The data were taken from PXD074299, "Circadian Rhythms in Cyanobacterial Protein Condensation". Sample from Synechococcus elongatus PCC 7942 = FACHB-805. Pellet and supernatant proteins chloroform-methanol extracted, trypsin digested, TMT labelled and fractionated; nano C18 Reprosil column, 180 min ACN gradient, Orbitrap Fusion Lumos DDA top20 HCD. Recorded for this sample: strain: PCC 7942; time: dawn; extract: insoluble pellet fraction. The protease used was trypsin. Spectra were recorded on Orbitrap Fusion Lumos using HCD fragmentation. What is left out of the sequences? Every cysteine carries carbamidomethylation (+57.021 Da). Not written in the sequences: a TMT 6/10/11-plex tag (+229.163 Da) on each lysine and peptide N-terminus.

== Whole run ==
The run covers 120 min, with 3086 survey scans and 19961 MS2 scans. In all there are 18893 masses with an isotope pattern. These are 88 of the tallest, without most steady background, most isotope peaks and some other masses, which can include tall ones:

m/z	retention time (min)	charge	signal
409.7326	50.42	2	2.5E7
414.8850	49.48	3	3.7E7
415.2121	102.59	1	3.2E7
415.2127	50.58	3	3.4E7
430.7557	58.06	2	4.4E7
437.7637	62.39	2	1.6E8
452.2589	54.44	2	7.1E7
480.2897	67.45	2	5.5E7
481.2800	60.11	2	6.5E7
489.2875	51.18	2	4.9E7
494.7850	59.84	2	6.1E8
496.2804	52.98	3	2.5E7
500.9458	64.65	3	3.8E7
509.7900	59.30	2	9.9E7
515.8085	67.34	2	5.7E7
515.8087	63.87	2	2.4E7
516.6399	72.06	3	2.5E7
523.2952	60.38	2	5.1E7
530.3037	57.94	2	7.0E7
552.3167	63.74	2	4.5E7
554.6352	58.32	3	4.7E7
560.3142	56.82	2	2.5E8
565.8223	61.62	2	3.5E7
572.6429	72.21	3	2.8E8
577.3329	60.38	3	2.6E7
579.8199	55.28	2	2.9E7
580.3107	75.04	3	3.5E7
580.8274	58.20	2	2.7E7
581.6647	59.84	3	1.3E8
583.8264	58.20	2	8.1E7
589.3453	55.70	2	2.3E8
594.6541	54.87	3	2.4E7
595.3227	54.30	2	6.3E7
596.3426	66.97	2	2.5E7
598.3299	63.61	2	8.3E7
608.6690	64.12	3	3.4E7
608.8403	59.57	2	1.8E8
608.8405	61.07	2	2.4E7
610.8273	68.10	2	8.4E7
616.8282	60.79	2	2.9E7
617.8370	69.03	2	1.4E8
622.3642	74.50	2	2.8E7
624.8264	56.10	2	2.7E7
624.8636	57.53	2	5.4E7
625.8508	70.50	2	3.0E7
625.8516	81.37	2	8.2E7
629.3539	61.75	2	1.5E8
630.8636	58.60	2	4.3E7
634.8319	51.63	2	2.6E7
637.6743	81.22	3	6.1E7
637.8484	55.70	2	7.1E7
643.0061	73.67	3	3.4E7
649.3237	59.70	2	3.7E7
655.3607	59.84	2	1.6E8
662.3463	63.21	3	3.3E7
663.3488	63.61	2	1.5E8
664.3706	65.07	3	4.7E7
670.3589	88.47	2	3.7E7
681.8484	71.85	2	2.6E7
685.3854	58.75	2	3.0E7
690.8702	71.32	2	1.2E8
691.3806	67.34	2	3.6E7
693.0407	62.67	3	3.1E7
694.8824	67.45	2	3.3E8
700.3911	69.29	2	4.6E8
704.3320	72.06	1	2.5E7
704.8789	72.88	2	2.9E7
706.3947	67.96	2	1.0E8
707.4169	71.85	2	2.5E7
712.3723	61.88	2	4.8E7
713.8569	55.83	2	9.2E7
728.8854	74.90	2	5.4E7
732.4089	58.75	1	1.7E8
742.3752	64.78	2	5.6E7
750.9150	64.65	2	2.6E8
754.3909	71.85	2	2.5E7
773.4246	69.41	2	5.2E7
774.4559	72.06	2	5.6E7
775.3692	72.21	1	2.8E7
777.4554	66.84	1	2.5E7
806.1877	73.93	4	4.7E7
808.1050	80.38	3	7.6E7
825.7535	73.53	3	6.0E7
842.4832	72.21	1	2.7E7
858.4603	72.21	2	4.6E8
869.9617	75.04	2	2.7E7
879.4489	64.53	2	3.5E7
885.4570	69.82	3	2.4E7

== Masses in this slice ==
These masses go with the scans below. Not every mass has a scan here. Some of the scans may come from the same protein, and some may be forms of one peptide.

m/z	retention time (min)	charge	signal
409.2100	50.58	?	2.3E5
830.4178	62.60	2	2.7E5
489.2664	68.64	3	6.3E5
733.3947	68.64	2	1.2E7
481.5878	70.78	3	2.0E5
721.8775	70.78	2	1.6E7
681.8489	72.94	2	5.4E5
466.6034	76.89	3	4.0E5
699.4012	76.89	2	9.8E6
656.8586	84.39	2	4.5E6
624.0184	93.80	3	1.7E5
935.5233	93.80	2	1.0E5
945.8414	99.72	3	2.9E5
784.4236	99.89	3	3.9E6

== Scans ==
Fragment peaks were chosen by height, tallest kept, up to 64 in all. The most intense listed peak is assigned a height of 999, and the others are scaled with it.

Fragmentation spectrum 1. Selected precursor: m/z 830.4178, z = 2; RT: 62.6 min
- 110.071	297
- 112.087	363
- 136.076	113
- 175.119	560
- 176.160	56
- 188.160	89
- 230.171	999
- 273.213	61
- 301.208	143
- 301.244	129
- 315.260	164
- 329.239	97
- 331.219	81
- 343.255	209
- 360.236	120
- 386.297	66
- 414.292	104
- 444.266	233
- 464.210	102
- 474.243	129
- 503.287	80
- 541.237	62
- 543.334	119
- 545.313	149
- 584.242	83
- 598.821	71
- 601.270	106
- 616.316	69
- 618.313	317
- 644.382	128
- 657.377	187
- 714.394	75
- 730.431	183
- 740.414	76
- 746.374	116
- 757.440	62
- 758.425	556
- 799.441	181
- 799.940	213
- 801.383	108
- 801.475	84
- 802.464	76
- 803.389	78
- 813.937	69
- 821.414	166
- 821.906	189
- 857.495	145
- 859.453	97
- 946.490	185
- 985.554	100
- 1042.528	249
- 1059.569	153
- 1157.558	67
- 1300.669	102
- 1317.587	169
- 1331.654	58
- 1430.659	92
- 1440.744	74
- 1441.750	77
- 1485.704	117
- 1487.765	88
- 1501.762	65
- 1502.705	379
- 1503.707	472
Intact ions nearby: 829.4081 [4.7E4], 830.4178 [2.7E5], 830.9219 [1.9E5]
Assignment: LCDQLSIHSSDR - 0.99
From: Glycine--tRNA ligase beta subunit (glyS, Q31SB9)
Fragment matches:
175.119 → y1
464.210 → y4
601.270 → y5
801.383 → y7
1042.528 → y9
1157.558 → y10
1317.587 → y11
343.255 → b1
503.287 → b2
618.313 → b3
746.374 → b4
859.453 → b5
946.490 → b6
1059.569 → b7
598.821 → b8²⁺
584.242 → y5-NH3
315.260 → a1
821.414 → precursor-H2O²⁺
821.906 → precursor-NH3²⁺
110.071 → immonium H
112.087 → immonium R-NH3
230.171 → tag ion

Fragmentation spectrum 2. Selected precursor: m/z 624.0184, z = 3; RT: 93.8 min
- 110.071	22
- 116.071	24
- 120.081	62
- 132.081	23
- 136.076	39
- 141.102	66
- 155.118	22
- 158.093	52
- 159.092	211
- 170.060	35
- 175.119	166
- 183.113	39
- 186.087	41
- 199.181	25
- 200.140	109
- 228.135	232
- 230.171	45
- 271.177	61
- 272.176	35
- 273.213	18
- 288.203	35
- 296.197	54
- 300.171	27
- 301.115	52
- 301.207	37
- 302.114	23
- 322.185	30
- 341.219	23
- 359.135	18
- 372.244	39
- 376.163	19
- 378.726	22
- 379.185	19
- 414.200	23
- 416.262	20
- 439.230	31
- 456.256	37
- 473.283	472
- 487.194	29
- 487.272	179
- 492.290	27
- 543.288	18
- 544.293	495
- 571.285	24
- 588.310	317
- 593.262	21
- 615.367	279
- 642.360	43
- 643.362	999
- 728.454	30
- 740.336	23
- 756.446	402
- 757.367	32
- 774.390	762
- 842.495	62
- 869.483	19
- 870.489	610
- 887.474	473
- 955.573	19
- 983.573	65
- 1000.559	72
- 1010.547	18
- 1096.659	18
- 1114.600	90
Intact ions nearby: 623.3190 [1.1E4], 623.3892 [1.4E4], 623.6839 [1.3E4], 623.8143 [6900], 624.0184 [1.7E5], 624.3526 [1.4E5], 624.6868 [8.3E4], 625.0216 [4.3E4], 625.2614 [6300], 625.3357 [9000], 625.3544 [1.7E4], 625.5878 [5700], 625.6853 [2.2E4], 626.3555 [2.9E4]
Assignment: AAN(+0.98)GVLNILWDGQLR - 0.99
From: Glycine--tRNA ligase beta subunit (glyS, Q31SB9)
Fragment matches:
175.119 → y1
288.203 → y2
416.262 → y3
473.283 → y4
588.310 → y5
774.390 → y6
887.474 → y7
1000.559 → y8
1114.600 → y9
301.207 → b1
372.244 → b2
487.272 → b3
544.293 → b4
643.362 → b5
756.446 → b6
870.489 → b7
983.573 → b8
1096.659 → b9
158.093 → y1-NH3
271.177 → y2-NH3
456.256 → y4-NH3
571.285 → y5-NH3
757.367 → y6-NH3
379.185 → y6-NH3²⁺
273.213 → a1
615.367 → a5
728.454 → a6
842.495 → a7
955.573 → a8
186.087 → int GQ
200.140 → int LN-CO
228.135 → int LN
272.176 → int LW-CO
300.171 → int LW
301.115 → int DGQ
302.114 → int WD
341.219 → int LNI
359.135 → int WDG
414.200 → int DGQL
487.194 → int WDGQ
159.092 → immonium W
230.171 → tag ion

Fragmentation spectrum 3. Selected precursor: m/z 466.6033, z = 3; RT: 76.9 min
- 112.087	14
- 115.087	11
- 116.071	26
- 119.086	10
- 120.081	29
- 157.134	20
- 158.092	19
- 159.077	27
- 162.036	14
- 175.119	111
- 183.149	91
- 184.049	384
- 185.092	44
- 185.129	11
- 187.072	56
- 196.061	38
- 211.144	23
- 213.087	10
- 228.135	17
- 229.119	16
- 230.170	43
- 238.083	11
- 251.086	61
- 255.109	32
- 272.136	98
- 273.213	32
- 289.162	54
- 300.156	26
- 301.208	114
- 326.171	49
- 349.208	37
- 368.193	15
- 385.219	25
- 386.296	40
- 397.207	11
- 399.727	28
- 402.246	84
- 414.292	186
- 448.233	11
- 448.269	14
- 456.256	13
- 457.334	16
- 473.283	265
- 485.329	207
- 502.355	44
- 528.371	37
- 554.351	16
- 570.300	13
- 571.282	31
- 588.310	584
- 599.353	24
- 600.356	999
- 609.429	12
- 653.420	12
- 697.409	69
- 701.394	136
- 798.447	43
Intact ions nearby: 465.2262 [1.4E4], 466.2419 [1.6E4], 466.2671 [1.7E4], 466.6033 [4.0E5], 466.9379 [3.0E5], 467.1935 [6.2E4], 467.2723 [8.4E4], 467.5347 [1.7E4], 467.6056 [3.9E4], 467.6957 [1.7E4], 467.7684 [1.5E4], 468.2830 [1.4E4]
Assignment: AIADPLDALNR - 0.99
From: Glycine--tRNA ligase beta subunit (glyS, Q31SB9)
Fragment matches:
175.119 → y1
289.162 → y2
402.246 → y3
473.283 → y4
588.310 → y5
701.394 → y6
798.447 → y7
399.727 → y7²⁺
301.208 → b1
414.292 → b2
485.329 → b3
600.356 → b4
697.409 → b5
158.092 → y1-NH3
272.136 → y2-NH3
385.219 → y3-NH3
456.256 → y4-NH3
570.300 → y5-H2O
571.282 → y5-NH3
448.233 → y8-H2O²⁺
273.213 → a1
386.296 → a2
457.334 → a3
157.134 → int IA-CO
159.077 → int AD-CO
183.149 → int PL-CO
185.092 → int DP-CO
185.129 → int IA
187.072 → int AD
211.144 → int PL
213.087 → int DP
228.135 → int LN
229.119 → int LD
300.156 → int IAD
326.171 → int DPL
397.207 → int IADP
112.087 → immonium R-NH3
230.170 → tag ion

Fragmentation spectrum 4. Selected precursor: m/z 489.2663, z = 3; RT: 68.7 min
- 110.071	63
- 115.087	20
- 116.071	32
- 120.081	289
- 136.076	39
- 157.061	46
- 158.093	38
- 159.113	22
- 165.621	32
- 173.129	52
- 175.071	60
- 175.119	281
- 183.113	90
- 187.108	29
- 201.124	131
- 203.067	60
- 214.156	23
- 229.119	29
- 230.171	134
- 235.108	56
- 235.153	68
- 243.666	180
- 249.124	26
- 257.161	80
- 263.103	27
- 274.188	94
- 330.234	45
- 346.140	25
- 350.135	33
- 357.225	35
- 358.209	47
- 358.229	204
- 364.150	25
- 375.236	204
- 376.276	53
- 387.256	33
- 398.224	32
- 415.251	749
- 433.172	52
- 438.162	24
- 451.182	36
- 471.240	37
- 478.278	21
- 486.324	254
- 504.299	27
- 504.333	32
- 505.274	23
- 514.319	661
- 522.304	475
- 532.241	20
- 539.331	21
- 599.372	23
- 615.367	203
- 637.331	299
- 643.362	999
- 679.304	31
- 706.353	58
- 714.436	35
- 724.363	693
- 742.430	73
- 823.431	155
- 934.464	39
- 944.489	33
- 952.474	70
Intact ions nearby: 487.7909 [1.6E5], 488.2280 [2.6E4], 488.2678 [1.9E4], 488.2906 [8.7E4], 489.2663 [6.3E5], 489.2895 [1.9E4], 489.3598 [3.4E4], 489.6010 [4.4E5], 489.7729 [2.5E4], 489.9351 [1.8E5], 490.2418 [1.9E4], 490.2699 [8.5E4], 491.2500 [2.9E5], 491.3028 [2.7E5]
Assignment: QGVEVSDFTVR - 0.99
From: Glycine--tRNA ligase beta subunit (glyS, Q31SB9)
Fragment matches:
175.119 → y1
274.188 → y2
375.236 → y3
522.304 → y4
637.331 → y5
724.363 → y6
823.431 → y7
952.474 → y8
358.229 → b1
415.251 → b2
514.319 → b3
643.362 → b4
742.430 → b5
944.489 → b7
158.093 → y1-NH3
257.161 → y2-NH3
357.225 → y3-H2O
358.209 → y3-NH3
504.299 → y4-H2O
505.274 → y4-NH3
706.353 → y6-H2O
934.464 → y8-H2O
398.224 → b2-NH3
330.234 → a1
387.256 → a2
486.324 → a3
615.367 → a4
714.436 → a5
159.113 → int VS-CO
173.129 → int TV-CO
175.071 → int SD-CO
183.113 → int TV-H2O
187.108 → int VS
201.124 → int TV
203.067 → int SD
229.119 → int VE
235.108 → int DF-CO
249.124 → int FT
263.103 → int DF
346.140 → int DFT-H2O
350.135 → int SDF
364.150 → int DFT
451.182 → int SDFT
120.081 → immonium F
230.171 → tag ion

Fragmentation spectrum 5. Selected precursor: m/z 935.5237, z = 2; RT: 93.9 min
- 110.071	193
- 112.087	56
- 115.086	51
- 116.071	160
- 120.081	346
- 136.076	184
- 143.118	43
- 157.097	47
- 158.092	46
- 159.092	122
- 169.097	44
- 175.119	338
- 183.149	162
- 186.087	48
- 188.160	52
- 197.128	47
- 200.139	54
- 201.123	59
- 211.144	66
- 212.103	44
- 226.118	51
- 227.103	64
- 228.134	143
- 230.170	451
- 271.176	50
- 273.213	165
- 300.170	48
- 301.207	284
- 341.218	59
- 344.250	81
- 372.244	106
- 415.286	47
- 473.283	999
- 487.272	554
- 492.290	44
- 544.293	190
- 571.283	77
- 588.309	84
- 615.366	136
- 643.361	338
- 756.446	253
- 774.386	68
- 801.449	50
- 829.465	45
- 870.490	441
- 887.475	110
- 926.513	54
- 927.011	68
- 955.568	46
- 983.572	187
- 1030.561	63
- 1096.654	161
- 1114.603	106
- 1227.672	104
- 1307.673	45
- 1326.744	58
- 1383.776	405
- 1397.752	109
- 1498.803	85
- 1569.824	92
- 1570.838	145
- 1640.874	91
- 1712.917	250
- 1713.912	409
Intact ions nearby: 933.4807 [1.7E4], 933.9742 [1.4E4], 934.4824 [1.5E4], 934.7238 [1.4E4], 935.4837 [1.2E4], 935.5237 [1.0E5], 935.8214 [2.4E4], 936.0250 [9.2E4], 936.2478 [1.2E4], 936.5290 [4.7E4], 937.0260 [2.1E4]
The same neutral mass as scan 2, in a different charge state and at about the same time. Recurring here: scan 2's b8, b9, y1, y4, y5, y6, y7 and y9.
Assignment: AAN(+0.98)GVLNILWDGQLR - 0.99
From: Glycine--tRNA ligase beta subunit (glyS, Q31SB9)
Fragment matches:
175.119 → y1
473.283 → y4
588.309 → y5
774.386 → y6
887.475 → y7
1114.603 → y9
1326.744 → y11
1383.776 → y12
1498.803 → y13
1569.824 → y14
301.207 → b1
372.244 → b2
487.272 → b3
544.293 → b4
643.361 → b5
756.446 → b6
870.490 → b7
983.572 → b8
1096.654 → b9
1397.752 → b11
158.092 → y1-NH3
271.176 → y2-NH3
571.283 → y5-NH3
273.213 → a1
344.250 → a2
615.366 → a5
955.568 → a8
926.513 → precursor-H2O²⁺
927.011 → precursor-NH3²⁺
157.097 → int GV
186.087 → int GQ
200.139 → int LN-CO
228.134 → int LN
300.170 → int LW
341.218 → int LNI
112.087 → immonium R-NH3
159.092 → immonium W
230.170 → tag ion
1570.838 → y14 13C

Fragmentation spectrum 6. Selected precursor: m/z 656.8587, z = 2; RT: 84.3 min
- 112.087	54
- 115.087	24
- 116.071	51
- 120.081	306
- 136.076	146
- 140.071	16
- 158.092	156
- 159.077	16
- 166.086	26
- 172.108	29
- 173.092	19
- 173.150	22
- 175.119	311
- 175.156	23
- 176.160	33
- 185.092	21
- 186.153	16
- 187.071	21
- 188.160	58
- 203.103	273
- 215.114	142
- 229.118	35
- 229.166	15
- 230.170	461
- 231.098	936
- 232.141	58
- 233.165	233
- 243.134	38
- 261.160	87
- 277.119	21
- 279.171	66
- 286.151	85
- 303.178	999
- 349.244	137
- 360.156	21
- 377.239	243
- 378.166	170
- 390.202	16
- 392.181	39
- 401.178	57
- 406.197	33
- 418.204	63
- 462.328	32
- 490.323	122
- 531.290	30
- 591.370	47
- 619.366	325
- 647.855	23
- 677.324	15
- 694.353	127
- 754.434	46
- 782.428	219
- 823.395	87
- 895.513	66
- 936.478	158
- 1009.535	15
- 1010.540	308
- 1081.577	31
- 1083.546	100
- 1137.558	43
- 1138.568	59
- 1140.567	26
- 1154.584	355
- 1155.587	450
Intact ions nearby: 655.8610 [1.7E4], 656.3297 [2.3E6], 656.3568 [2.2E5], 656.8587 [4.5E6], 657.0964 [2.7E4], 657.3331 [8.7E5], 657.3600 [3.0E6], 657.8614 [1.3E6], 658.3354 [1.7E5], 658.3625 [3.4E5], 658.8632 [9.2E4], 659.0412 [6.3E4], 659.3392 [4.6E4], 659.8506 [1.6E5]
Assignment: FLEYLDAGR - 0.99
From: ATP-dependent zinc metalloprotease FtsH (ftsH, Q31PP7)
Fragment matches:
175.119 → y1
232.141 → y2
303.178 → y3
418.204 → y4
531.290 → y5
694.353 → y6
823.395 → y7
936.478 → y8
377.239 → b1
490.323 → b2
619.366 → b3
782.428 → b4
895.513 → b5
1010.540 → b6
1081.577 → b7
158.092 → y1-NH3
215.114 → y2-NH3
286.151 → y3-NH3
401.178 → y4-NH3
677.324 → y6-NH3
349.244 → a1
462.328 → a2
591.370 → a3
754.434 → a4
647.855 → precursor-H2O²⁺
159.077 → int DA-CO
187.071 → int DA
229.118 → int LD
243.134 → int LE
392.181 → int YLD
406.197 → int LEY
112.087 → immonium R-NH3
120.081 → immonium F
136.076 → immonium Y
230.170 → tag ion

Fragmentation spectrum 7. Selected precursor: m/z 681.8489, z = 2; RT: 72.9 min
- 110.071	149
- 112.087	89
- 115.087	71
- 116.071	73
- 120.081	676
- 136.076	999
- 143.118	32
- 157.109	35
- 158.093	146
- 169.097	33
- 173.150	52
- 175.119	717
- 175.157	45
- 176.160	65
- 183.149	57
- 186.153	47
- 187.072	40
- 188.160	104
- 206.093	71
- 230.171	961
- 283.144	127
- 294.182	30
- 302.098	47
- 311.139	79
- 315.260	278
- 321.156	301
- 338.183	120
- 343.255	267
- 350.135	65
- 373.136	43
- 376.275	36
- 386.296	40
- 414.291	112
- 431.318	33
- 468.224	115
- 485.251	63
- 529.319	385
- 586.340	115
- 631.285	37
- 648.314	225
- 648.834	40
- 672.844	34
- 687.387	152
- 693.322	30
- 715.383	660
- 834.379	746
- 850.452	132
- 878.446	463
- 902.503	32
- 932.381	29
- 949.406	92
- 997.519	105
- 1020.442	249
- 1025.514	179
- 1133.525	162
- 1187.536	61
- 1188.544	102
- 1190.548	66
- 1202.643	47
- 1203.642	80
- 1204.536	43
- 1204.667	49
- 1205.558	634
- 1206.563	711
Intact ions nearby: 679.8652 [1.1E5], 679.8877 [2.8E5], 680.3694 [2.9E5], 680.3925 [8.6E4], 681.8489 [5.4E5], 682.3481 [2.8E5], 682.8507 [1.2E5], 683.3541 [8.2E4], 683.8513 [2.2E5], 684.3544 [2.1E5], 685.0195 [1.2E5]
Assignment: LADGEYFYR - 0.99
From: Glycine--tRNA ligase beta subunit (glyS, Q31SB9)
Fragment matches:
175.119 → y1
338.183 → y2
485.251 → y3
648.314 → y4
834.379 → y6
949.406 → y7
1020.442 → y8
343.255 → b1
414.291 → b2
529.319 → b3
586.340 → b4
715.383 → b5
878.446 → b6
1025.514 → b7
157.109 → y1-H2O
158.093 → y1-NH3
321.156 → y2-NH3
468.224 → y3-NH3
631.285 → y4-NH3
932.381 → y7-NH3
315.260 → a1
386.296 → a2
687.387 → a5
850.452 → a6
997.519 → a7
672.844 → precursor-H2O²⁺
187.072 → int AD
283.144 → int YF-CO
302.098 → int DGE
311.139 → int YF
350.135 → int GEY
373.136 → int ADGE
112.087 → immonium R-NH3
120.081 → immonium F
136.076 → immonium Y
230.171 → tag ion

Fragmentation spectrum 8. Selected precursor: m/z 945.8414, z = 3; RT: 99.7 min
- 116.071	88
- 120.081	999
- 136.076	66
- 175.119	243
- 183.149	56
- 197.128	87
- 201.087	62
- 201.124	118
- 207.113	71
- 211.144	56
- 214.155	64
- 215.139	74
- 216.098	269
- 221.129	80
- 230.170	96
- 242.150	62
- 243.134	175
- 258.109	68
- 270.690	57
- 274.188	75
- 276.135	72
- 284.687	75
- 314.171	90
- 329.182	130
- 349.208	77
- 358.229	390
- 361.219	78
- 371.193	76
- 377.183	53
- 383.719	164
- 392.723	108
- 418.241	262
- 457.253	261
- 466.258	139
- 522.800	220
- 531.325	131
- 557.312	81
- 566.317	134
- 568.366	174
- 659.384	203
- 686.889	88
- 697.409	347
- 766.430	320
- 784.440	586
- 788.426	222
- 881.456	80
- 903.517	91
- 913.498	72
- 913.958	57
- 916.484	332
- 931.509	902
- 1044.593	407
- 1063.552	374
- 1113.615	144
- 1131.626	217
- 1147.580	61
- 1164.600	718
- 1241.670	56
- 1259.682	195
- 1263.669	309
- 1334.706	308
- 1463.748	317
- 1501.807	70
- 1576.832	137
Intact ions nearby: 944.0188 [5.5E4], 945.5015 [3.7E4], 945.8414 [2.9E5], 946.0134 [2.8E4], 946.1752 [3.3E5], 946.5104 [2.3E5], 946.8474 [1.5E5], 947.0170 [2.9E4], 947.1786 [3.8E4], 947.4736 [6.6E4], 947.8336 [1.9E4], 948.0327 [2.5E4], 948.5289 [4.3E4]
Assignment: QPLESFLSQLEAVTFQEQLGSVR - 0.99
From: Glycine--tRNA ligase beta subunit (glyS, Q31SB9)
Fragment matches:
175.119 → y1
274.188 → y2
361.219 → y3
418.241 → y4
531.325 → y5
659.384 → y6
788.426 → y7
916.484 → y8
1063.552 → y9
1164.600 → y10
1263.669 → y11
1334.706 → y12
1463.748 → y13
1576.832 → y14
358.229 → b1
568.366 → b3
697.409 → b4
784.440 → b5
931.509 → b6
1044.593 → b7
1131.626 → b8
1259.682 → b9
1501.807 → b11
1147.580 → y10-NH3
766.430 → b5-H2O
913.498 → b6-H2O
1113.615 → b8-H2O
1241.670 → b9-H2O
903.517 → a6
183.149 → int PL-CO
201.087 → int EA
201.124 → int LS
211.144 → int PL
214.155 → int QL-CO
215.139 → int LE-CO
216.098 → int SQ
242.150 → int QL
243.134 → int LE
258.109 → int QE
276.135 → int FQ
314.171 → int LEA
329.182 → int LSQ
371.193 → int QLE
377.183 → int TFQ
120.081 → immonium F
230.170 → tag ion

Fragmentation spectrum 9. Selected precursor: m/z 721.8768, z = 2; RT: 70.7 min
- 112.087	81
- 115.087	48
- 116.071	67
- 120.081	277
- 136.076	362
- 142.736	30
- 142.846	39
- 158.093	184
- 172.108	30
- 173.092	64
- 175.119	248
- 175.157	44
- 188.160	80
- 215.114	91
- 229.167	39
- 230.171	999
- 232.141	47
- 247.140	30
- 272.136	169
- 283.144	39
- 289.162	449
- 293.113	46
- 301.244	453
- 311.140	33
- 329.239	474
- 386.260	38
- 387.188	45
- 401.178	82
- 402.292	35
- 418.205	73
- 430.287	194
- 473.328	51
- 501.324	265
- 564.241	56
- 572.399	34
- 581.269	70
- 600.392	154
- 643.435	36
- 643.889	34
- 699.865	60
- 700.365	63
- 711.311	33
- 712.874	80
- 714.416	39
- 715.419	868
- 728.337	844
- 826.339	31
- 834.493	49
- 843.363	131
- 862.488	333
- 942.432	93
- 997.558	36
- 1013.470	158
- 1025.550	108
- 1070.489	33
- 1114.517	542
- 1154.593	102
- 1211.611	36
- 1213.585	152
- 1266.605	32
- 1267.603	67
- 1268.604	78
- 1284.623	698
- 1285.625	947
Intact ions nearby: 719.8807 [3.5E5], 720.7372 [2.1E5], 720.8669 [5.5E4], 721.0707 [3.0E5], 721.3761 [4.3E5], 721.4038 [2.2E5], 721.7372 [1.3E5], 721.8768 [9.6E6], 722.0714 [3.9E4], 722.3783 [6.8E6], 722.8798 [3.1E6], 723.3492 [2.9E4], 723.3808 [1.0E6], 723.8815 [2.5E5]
Assignment: VTAVDFYEGGR - 0.99
From: ATP-dependent zinc metalloprotease FtsH (ftsH, Q31PP7)
Fragment matches:
175.119 → y1
232.141 → y2
289.162 → y3
418.205 → y4
581.269 → y5
728.337 → y6
843.363 → y7
942.432 → y8
1013.470 → y9
1114.517 → y10
329.239 → b1
430.287 → b2
501.324 → b3
600.392 → b4
715.419 → b5
862.488 → b6
1025.550 → b7
1154.593 → b8
1211.611 → b9
158.093 → y1-NH3
215.114 → y2-NH3
272.136 → y3-NH3
401.178 → y4-NH3
564.241 → y5-NH3
711.311 → y6-NH3
826.339 → y7-NH3
301.244 → a1
402.292 → a2
473.328 → a3
572.399 → a4
834.493 → a6
997.558 → a7
712.874 → precursor-H2O²⁺
173.092 → int TA
283.144 → int FY-CO
293.113 → int YE
311.140 → int FY
387.188 → int TAVD
112.087 → immonium R-NH3
120.081 → immonium F
136.076 → immonium Y
230.171 → tag ion

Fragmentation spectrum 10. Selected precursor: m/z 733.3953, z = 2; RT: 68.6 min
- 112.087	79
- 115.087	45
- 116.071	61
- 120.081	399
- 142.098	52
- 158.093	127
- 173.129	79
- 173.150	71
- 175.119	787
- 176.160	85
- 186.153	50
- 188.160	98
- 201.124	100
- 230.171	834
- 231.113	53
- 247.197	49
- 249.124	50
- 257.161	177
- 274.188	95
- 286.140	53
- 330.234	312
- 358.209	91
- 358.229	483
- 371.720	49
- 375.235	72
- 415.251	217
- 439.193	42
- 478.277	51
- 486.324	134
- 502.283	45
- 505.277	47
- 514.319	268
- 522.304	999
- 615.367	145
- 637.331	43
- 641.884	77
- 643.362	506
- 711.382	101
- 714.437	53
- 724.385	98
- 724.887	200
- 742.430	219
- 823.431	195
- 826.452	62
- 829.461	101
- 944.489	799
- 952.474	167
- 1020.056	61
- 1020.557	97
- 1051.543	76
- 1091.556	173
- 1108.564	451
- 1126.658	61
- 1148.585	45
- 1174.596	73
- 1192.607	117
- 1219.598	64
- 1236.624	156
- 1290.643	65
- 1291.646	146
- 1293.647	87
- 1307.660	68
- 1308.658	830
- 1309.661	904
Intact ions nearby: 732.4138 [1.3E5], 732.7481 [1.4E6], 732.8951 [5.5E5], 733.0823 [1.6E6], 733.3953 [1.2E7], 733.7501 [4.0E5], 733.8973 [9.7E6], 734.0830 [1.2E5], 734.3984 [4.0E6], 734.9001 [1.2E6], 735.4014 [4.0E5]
Same neutral mass as scan 4, at another charge and at about the same time. Recurring here: that scan's b7, y1, y2, y3, y4, y5, y7 and y8.
Assignment: QGVEVSDFTVR - 0.99
From: Glycine--tRNA ligase beta subunit (glyS, Q31SB9)
Fragment matches:
175.119 → y1
274.188 → y2
375.235 → y3
522.304 → y4
637.331 → y5
823.431 → y7
952.474 → y8
1051.543 → y9
1108.564 → y10
358.229 → b1
415.251 → b2
514.319 → b3
643.362 → b4
742.430 → b5
829.461 → b6
944.489 → b7
1091.556 → b8
1192.607 → b9
158.093 → y1-NH3
257.161 → y2-NH3
358.209 → y3-NH3
505.277 → y4-NH3
1174.596 → b9-H2O
330.234 → a1
486.324 → a3
615.367 → a4
714.437 → a5
724.887 → precursor-NH3²⁺
173.129 → int TV-CO
201.124 → int TV
231.113 → int FT-H2O
249.124 → int FT
286.140 → int GVE
112.087 → immonium R-NH3
120.081 → immonium F
230.171 → tag ion

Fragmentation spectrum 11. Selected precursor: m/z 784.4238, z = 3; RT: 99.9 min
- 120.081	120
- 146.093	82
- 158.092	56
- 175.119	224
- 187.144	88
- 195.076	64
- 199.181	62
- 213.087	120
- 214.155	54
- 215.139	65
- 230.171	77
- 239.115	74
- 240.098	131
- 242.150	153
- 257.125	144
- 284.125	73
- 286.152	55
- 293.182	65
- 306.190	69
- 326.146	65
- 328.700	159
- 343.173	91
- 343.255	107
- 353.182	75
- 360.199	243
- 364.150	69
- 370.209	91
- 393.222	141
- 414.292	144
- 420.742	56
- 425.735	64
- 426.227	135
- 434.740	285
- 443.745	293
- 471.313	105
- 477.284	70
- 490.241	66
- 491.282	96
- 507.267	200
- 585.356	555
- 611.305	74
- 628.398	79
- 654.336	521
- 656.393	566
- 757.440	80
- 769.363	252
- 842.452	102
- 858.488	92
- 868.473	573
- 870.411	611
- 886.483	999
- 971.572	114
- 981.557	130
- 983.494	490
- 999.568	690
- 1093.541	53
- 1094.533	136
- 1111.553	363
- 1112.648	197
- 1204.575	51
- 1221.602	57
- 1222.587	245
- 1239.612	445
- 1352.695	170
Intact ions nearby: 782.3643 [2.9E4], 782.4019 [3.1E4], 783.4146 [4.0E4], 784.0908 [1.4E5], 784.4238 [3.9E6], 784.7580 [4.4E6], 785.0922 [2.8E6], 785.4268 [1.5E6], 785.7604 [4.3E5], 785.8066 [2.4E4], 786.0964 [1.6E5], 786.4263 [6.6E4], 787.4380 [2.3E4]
Assignment: LAGNAETLIQQLTDFFGQR - 0.99
From: Glycine--tRNA ligase beta subunit (glyS, Q31SB9)
Fragment matches:
175.119 → y1
360.199 → y3
507.267 → y4
654.336 → y5
769.363 → y6
870.411 → y7
983.494 → y8
1111.553 → y9
1239.612 → y10
1352.695 → y11
343.255 → b1
414.292 → b2
471.313 → b3
585.356 → b4
656.393 → b5
886.483 → b7
999.568 → b8
1112.648 → b9
158.092 → y1-NH3
286.152 → y2-NH3
343.173 → y3-NH3
490.241 → y4-NH3
1093.541 → y9-H2O
1094.533 → y9-NH3
1221.602 → y10-H2O
1222.587 → y10-NH3
611.305 → y10-H2O²⁺
868.473 → b7-H2O
981.557 → b8-H2O
628.398 → a5
858.488 → a7
971.572 → a8
187.144 → int TL-CO
214.155 → int IQ-CO
215.139 → int TL
242.150 → int IQ
257.125 → int QQ
364.150 → int TDF
370.209 → int IQQ
120.081 → immonium F
230.171 → tag ion

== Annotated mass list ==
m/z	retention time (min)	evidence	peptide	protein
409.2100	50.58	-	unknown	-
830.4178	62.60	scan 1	LCDQLSIHSSDR	glyS
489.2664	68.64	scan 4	QGVEVSDFTVR	glyS
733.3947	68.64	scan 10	QGVEVSDFTVR	glyS
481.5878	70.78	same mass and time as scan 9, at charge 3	VTAVDFYEGGR	ftsH
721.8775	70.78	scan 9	VTAVDFYEGGR	ftsH
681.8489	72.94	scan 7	LADGEYFYR	glyS
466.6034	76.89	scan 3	AIADPLDALNR	glyS
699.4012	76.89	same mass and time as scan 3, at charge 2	AIADPLDALNR	glyS
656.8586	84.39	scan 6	FLEYLDAGR	ftsH
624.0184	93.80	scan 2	AAN(+0.98)GVLNILWDGQLR	glyS
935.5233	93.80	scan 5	AAN(+0.98)GVLNILWDGQLR	glyS
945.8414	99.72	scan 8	QPLESFLSQLEAVTFQEQLGSVR	glyS
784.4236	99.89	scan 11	LAGNAETLIQQLTDFFGQR	glyS

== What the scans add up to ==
- Scans 1, 2, 3, 4, 5, 7, 8, 10 and 11: 7 peptides of Glycine--tRNA ligase beta subunit (glyS, Q31SB9). These scans cover residues 95-105, 338-346, 351-373, 386-397, 497-511, 532-550 and 581-591 of its 728 residues.
- Scans 6 and 9: 2 peptides of ATP-dependent zinc metalloprotease FtsH (ftsH, Q31PP7). These scans cover residues 49-68 of its 630 residues.